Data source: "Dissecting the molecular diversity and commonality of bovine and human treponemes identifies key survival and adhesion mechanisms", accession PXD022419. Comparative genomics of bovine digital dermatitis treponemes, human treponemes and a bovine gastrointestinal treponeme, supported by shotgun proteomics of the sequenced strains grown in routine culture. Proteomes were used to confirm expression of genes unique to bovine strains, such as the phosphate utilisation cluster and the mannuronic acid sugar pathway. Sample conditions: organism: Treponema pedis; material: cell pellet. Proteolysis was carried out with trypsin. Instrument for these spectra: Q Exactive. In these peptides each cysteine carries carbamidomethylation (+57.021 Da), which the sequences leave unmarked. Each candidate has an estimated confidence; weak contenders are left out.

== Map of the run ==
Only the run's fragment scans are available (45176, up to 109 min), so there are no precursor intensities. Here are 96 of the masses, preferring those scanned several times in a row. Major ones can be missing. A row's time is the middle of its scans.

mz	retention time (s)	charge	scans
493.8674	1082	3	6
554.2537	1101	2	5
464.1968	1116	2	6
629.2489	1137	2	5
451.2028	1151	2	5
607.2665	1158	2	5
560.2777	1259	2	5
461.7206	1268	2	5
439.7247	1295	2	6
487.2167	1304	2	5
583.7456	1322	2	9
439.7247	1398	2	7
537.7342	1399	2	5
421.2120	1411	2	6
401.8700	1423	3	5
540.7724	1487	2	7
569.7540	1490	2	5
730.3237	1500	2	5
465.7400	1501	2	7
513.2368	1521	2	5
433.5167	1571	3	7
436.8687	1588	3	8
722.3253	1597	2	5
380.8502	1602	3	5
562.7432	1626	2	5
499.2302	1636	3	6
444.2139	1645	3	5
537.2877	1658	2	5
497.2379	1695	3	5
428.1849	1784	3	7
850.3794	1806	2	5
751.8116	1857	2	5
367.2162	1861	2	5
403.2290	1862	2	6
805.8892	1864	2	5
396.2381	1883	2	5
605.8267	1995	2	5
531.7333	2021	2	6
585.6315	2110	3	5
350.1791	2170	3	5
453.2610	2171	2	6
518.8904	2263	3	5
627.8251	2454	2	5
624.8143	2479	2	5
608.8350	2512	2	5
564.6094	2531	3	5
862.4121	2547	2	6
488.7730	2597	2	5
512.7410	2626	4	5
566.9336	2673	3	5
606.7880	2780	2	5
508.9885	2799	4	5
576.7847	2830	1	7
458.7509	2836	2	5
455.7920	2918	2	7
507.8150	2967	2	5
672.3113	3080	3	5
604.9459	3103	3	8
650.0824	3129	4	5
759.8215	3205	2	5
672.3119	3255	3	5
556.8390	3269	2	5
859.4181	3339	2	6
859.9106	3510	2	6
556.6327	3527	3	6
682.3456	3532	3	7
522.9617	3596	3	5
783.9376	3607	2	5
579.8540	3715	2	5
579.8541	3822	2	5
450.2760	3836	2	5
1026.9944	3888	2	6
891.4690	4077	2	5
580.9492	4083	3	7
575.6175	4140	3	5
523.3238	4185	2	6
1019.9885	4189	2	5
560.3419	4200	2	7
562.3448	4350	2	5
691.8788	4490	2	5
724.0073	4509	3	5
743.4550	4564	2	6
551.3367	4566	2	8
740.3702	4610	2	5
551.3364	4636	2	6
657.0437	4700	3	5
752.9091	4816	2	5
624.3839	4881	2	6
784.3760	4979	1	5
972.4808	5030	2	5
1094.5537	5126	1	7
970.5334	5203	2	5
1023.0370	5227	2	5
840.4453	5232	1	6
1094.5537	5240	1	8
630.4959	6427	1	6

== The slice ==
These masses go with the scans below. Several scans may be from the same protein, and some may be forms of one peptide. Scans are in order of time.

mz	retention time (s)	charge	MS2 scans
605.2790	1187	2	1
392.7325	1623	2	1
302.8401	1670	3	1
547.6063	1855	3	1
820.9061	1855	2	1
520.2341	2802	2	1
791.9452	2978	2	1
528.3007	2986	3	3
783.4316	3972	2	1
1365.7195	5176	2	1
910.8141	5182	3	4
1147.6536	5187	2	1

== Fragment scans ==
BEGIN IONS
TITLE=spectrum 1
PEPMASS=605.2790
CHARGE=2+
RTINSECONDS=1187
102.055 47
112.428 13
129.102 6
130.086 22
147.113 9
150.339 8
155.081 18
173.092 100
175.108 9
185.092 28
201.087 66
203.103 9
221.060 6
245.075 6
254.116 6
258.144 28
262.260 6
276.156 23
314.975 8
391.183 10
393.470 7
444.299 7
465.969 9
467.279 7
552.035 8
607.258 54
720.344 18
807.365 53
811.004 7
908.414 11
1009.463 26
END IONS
Best hit: AETTSLSEDEK
Probability correct: 0.99
Peak labels: 102.055: imm(E), 129.102: y1-H2O, 130.086: y1-NH3, 147.113: y1, 173.092: a2, 175.108: int(TT-CO), 185.092: int(TT-H2O), 201.087: b2, 203.103: int(TT), 245.075: int(ED), 258.144: y2-H2O, 276.156: y2, 391.183: y3, 607.258: y5, 720.344: y6, 807.365: y7, 908.414: y8, 1009.463: y9

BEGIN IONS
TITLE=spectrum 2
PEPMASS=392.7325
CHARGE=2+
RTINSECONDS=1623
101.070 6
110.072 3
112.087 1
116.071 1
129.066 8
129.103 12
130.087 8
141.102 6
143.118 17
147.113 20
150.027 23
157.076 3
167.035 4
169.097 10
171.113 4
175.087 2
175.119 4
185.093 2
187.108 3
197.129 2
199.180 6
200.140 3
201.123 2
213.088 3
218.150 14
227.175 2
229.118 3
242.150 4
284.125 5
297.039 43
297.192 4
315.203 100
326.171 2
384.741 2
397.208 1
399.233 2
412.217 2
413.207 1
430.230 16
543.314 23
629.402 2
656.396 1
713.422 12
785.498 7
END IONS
Best hit: AGIIDPAK
Probability correct: 0.99
Peak labels: 101.070: a2, 129.066: b2, 129.103: y1-H2O, 130.087: y1-NH3, 141.102: int(PA-CO), 143.118: int(GI-CO), 147.113: y1, 169.097: int(PA), 171.113: int(GI), 185.093: int(DP-CO), 199.180: int(II-CO), 200.140: y2-H2O, 201.123: y2-NH3, 213.088: int(DP), 218.150: y2, 227.175: int(II), 229.118: int(ID), 242.150: b3, 284.125: int(DPA), 297.192: y3-H2O, 315.203: y3, 326.171: int(IDP), 397.208: int(IDPA), 412.217: y4-H2O, 413.207: y4-NH3, 430.230: y4, 543.314: y5, 656.396: y6, 713.422: y7

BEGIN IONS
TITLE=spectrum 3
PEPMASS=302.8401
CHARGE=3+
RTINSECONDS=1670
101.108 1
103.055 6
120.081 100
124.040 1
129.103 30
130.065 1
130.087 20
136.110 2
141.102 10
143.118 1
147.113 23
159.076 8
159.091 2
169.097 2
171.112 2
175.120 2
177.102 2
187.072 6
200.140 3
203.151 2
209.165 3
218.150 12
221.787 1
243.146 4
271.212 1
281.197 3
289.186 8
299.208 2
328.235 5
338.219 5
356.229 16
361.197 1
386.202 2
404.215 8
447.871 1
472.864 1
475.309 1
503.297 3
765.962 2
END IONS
Best hit: KGIGFDAAK
Probability correct: 0.99
Peak labels: 101.108: a1, 120.081: imm(F), 129.103: y1-H2O, 130.087: y1-NH3, 141.102: b3-H2O(2+), 143.118: int(GI-CO), 147.113: y1, 159.076: int(DA-CO), 169.097: b2-NH3, 171.112: int(GI), 187.072: int(DA), 200.140: y2-H2O, 218.150: y2, 243.146: b5-H2O(2+), 271.212: a3, 281.197: b3-H2O, 289.186: y3, 299.208: b3, 328.235: a4, 338.219: b4-H2O, 356.229: b4, 361.197: y7(2+), 386.202: y4-H2O, 404.215: y4, 503.297: b5

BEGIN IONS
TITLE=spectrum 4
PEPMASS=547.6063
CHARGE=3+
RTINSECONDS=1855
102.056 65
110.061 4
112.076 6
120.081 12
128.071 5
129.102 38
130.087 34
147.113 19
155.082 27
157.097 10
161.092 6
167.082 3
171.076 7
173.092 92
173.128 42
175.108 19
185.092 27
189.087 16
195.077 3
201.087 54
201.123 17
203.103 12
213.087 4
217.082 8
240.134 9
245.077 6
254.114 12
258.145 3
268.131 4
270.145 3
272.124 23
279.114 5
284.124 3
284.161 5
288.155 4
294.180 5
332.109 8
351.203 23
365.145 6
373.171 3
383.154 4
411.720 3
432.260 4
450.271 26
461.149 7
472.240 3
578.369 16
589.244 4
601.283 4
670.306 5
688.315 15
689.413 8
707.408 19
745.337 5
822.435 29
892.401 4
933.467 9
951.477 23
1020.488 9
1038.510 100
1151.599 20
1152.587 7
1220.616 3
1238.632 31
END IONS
Compared with scan 1, this peptide measures about 431.25 Da heavier. The peaks in common include that scan's b2 and y1. Shifted by that mass: scan 1's y2 to 707.408 (y6 here), y3 to 822.435 (y7 here), y5 to 1038.510 (y9 here), y6 to 1151.599 (y10 here), y7 to 1238.632 (y11 here).
Best hit: AETTSLSEDEKVGFK
Probability correct: 0.99
Peak labels: 102.056: imm(E), 120.081: imm(F), 129.102: y1-H2O, 130.087: y1-NH3, 147.113: y1, 157.097: int(VG), 161.092: int(TS-CO), 171.076: int(TS-H2O), 173.092: a2, 173.128: int(SL-CO), 175.108: int(TT-CO), 185.092: int(TT-H2O), 189.087: int(TS), 201.087: b2, 201.123: int(SL), 203.103: int(TT), 217.082: int(SE), 240.134: int(EK-H2O), 245.077: int(ED), 258.145: int(EK), 270.145: int(SLS-H2O), 284.124: b3-H2O, 288.155: int(SLS), 294.180: y2, 332.109: int(SED), 351.203: y3, 373.171: int(DEK), 411.720: y7(2+), 432.260: y4-H2O, 450.271: y4, 461.149: int(SEDE), 472.240: int(DEKV), 578.369: y5, 707.408: y6, 822.435: y7, 933.467: y8-H2O, 951.477: y8, 1038.510: y9, 1151.599: y10, 1220.616: y11-H2O, 1238.632: y11

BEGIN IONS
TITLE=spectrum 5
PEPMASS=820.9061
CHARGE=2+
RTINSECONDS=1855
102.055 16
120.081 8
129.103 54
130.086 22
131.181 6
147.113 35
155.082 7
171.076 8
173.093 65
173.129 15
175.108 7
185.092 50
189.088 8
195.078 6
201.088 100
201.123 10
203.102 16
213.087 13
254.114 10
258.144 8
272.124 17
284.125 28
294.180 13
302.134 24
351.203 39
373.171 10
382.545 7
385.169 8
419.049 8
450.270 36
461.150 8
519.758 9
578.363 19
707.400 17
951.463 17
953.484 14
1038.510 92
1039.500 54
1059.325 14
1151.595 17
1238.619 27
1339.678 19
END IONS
Same neutral mass as scan 4, at another charge and at about the same time. Shared peaks include scan 4's y3, y4, y5, y6, y8, y9, y10 and y11.
Best hit: AETTSLSEDEKVGFK
Probability correct: 0.99
Peak labels: 102.055: imm(E), 120.081: imm(F), 129.103: y1-H2O, 130.086: y1-NH3, 147.113: y1, 171.076: int(TS-H2O), 173.093: a2, 173.129: int(SL-CO), 175.108: int(TT-CO), 185.092: int(TT-H2O), 189.088: int(TS), 201.088: b2, 201.123: int(SL), 203.102: int(TT), 258.144: int(EK), 284.125: b3-H2O, 294.180: y2, 302.134: b3, 351.203: y3, 373.171: int(DEK), 385.169: b4-H2O, 450.270: y4, 461.150: int(SEDE), 519.758: y9(2+), 578.363: y5, 707.400: y6, 951.463: y8, 1038.510: y9, 1151.595: y10, 1238.619: y11, 1339.678: y12

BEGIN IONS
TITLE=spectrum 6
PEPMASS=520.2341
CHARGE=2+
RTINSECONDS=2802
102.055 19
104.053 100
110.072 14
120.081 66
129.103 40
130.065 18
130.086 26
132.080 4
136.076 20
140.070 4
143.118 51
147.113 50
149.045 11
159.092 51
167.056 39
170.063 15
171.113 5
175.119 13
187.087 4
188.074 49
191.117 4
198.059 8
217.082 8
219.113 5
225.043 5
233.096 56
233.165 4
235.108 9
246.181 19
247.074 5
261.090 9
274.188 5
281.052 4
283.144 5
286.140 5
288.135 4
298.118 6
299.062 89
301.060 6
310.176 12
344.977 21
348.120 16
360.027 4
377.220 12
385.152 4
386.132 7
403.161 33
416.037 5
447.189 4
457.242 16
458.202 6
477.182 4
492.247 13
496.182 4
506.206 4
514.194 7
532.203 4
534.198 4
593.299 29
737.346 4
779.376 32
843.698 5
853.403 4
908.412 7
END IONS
Best hit: MEWTDMVK
Probability correct: 0.99
Peak labels: 102.055: imm(E), 104.053: imm(M), 129.103: y1-H2O, 130.086: y1-NH3, 147.113: y1, 159.092: imm(W), 233.096: a2, 246.181: y2, 261.090: b2, 348.120: int(TDM), 377.220: y3, 385.152: int(WTD-H2O), 403.161: int(WTD), 447.189: int(TDMV), 492.247: y4, 532.203: int(EWTD), 534.198: int(WTDM), 593.299: y5, 779.376: y6, 908.412: y7

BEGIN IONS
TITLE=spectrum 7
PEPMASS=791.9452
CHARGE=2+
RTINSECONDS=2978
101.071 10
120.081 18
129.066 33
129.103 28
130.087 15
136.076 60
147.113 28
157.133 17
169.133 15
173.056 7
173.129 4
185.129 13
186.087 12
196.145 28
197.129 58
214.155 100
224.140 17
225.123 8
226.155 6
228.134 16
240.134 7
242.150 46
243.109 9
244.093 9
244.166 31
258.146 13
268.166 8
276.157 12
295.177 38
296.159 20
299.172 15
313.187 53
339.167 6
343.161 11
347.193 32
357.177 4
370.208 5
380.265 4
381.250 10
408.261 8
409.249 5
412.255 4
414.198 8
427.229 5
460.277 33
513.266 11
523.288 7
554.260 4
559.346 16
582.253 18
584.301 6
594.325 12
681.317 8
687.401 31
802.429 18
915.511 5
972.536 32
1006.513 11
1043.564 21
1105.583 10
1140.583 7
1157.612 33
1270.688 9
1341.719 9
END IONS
Best hit: QIAINAGLDGAVIAEK
Probability correct: 0.99
Peak labels: 101.071: a1, 129.066: int(AG), 129.103: y1-H2O, 130.087: y1-NH3, 147.113: y1, 157.133: int(IA-CO), 173.056: int(DG), 185.129: int(IA), 186.087: int(NA), 214.155: a2, 224.140: b2-H2O, 225.123: b2-NH3, 228.134: int(IN), 242.150: b2, 243.109: int(NAG), 244.093: int(DGA), 258.146: y2-H2O, 276.157: y2, 295.177: b3-H2O, 296.159: b3-NH3, 299.172: int(AIN), 313.187: b3, 343.161: int(GLDG), 347.193: y3, 357.177: int(AGLD), 370.208: int(AINA), 408.261: b4-H2O, 409.249: b4-NH3, 412.255: int(IAIN), 460.277: y4, 523.288: b5-NH3, 559.346: y5, 594.325: b6-NH3, 687.401: y7, 802.429: y8, 915.511: y9, 972.536: y10, 1006.513: b11-H2O, 1043.564: y11, 1105.583: b12-H2O, 1140.583: y12-NH3, 1157.612: y12, 1270.688: y13, 1341.719: y14

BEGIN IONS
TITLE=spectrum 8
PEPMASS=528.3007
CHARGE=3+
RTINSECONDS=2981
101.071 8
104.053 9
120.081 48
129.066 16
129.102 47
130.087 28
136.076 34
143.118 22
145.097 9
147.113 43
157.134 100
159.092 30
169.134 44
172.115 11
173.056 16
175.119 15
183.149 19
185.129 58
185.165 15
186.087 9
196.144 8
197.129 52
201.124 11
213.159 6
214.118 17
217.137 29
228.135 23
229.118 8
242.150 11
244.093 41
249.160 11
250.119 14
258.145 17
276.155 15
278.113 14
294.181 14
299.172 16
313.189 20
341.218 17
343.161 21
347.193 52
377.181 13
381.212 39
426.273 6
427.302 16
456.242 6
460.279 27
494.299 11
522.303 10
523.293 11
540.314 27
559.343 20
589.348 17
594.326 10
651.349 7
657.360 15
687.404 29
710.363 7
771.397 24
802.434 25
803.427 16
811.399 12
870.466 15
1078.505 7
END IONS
Same neutral mass as scan 7, in a different charge state and at about the same time. Shared peaks include scan 7's b3, y1, y2, y3, y4, y5, y7 and y8.
Best hit: QIAINAGLDGAVIAEK
Probability correct: 0.99
Peak labels: 101.071: a1, 129.102: y1-H2O, 130.087: y1-NH3, 147.113: y1, 228.135: int(GAV), 242.150: b2, 244.093: int(DGA), 258.145: y2-H2O, 276.155: y2, 299.172: int(AIN), 313.189: b3, 341.218: int(GAVI), 343.161: int(GLDG), 347.193: y3, 426.273: b4, 460.279: y4, 523.293: b5-NH3, 540.314: b5, 559.343: y5, 594.326: b6-NH3, 651.349: b7-NH3, 687.404: y7, 802.434: y8

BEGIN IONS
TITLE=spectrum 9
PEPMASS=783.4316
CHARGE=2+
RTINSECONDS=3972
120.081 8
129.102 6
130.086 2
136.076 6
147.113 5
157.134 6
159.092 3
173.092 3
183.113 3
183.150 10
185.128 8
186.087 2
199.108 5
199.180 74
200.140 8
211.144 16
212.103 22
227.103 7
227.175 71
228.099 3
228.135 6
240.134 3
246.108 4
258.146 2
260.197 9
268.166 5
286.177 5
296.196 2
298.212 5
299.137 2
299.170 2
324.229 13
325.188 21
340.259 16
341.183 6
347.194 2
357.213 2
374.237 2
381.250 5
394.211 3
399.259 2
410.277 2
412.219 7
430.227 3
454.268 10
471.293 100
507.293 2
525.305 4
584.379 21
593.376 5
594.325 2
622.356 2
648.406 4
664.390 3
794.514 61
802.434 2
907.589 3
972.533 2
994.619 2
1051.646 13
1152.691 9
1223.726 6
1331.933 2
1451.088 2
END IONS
Compared with scan 7, the neutral mass is about 17.03 Da lighter. Recurring here: scan 7's y1, y3, y8 and y10.
Best hit: [Gln->pyro-Glu]-QIAINAGLDGAVIAEK
Probability correct: 0.90
Peak labels: 129.102: y1-H2O, 130.086: y1-NH3, 147.113: y1, 258.146: y2-H2O, 268.166: a3, 347.194: y3, 594.325: b6, 802.434: y8, 972.533: y10
Probably mixed in: LILATGSLPILPNIK, charge 2, m/z 782.00; its peaks: 227.175: b2, 260.197: y2, 340.259: b3, 374.237: y3, 471.293: y4, 584.379: y5, 794.514: y7, 1051.646: y10

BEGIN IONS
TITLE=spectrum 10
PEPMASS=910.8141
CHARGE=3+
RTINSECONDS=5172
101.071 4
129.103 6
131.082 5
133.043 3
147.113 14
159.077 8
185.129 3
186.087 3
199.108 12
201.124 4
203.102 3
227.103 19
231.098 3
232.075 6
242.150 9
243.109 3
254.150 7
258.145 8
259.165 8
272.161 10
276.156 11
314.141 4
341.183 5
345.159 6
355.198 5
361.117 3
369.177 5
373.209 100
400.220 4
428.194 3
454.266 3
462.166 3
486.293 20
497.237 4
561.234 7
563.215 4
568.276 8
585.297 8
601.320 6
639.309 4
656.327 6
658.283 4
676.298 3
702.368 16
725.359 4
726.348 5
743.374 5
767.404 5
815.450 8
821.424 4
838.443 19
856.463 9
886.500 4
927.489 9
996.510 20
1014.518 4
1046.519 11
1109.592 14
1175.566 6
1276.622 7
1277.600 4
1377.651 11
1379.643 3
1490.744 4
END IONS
Best hit: SALQNAASIASLLLTTECAITDIPEK
Probability correct: 0.99
Peak labels: 101.071: imm(Q), 129.103: y1-H2O, 131.082: a2, 133.043: imm(C(cam)), 147.113: y1, 159.077: b2, 185.129: int(AL), 186.087: int(NA), 199.108: int(PE-CO), 201.124: int(SI), 203.102: int(TT), 227.103: int(PE), 231.098: int(TE), 232.075: int(CA), 242.150: int(LQ), 243.109: int(QN), 254.150: b3-H2O, 258.145: y2-H2O, 272.161: b3, 276.156: y2, 345.159: int(CAI), 355.198: y3-H2O, 361.117: int(ECA), 373.209: y3, 400.220: b4, 462.166: int(TECA), 486.293: y4, 497.237: b5-NH3, 568.276: b6-NH3, 585.297: b6, 601.320: y5, 639.309: b7-NH3, 702.368: y6, 725.359: b8-H2O, 726.348: b8-NH3, 743.374: b8, 815.450: y7, 838.443: b9-H2O, 856.463: b9, 886.500: y8, 927.489: b10, 996.510: b11-H2O, 1014.518: b11, 1046.519: y9, 1109.592: b12-H2O, 1175.566: y10, 1276.622: y11, 1377.651: y12, 1490.744: y13

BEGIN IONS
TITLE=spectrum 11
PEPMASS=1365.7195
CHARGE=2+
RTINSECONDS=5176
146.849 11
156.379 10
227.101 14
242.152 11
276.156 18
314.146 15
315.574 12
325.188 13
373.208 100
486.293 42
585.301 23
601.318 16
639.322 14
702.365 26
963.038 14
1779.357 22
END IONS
Same neutral mass as scan 10, in a different charge state and at about the same time. Shared peaks include that scan's b6, y2, y3, y4, y5 and y6.
Best hit: SALQNAASIASLLLTTECAITDIPEK
Probability correct: 0.60
Peak labels: 227.101: int(PE), 242.152: int(LQ), 276.156: y2, 314.146: int(QNA), 373.208: y3, 486.293: y4, 585.301: b6, 601.318: y5, 702.365: y6

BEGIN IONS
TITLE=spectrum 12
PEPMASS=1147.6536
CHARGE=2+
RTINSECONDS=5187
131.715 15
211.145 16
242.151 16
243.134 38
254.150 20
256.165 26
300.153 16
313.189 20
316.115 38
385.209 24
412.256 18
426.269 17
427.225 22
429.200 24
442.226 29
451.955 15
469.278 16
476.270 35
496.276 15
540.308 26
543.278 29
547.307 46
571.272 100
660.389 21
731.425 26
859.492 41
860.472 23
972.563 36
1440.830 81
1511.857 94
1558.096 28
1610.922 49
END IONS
Best hit: AAIEEGIVAGGGLALIQAIASLEK
Probability correct: 0.99
Peak labels: 242.151: int(IQ), 243.134: int(IE), 256.165: b3, 300.153: int(EGI), 316.115: int(EEG), 385.209: b4, 426.269: int(ALIQ), 476.270: y4, 543.278: a6, 547.307: y5, 571.272: b6, 660.389: y6, 731.425: y7, 859.492: y8, 972.563: y9, 1440.830: y15, 1511.857: y16, 1610.922: y17

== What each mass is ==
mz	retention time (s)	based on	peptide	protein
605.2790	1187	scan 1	AETTSLSEDEK	groEL
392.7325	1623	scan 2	AGIIDPAK	groEL
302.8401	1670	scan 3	KGIGFDAAK	groEL
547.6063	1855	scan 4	AETTSLSEDEKVGFK	groEL
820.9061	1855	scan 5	AETTSLSEDEKVGFK	groEL
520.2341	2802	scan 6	MEWTDMVK	groEL
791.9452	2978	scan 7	QIAINAGLDGAVIAEK	groEL
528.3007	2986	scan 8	QIAINAGLDGAVIAEK	groEL
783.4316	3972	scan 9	[Gln->pyro-Glu]-QIAINAGLDGAVIAEK	groEL
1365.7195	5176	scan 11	SALQNAASIASLLLTTECAITDIPEK (uncertain)	groEL, if the peptide is right
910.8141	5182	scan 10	SALQNAASIASLLLTTECAITDIPEK	groEL
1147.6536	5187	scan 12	AAIEEGIVAGGGLALIQAIASLEK	groEL

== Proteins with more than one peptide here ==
- Scans 1, 2, 3, 4, 5, 6, 7, 8, 9, 10 and 12: 8 peptides of Chaperonin GroEL (groEL, S5ZQ70, Treponema pedis). These scans cover residues 404-442, 454-469, 474-498 and 502-527 of its 544 residues. Scan 11 may belong here too.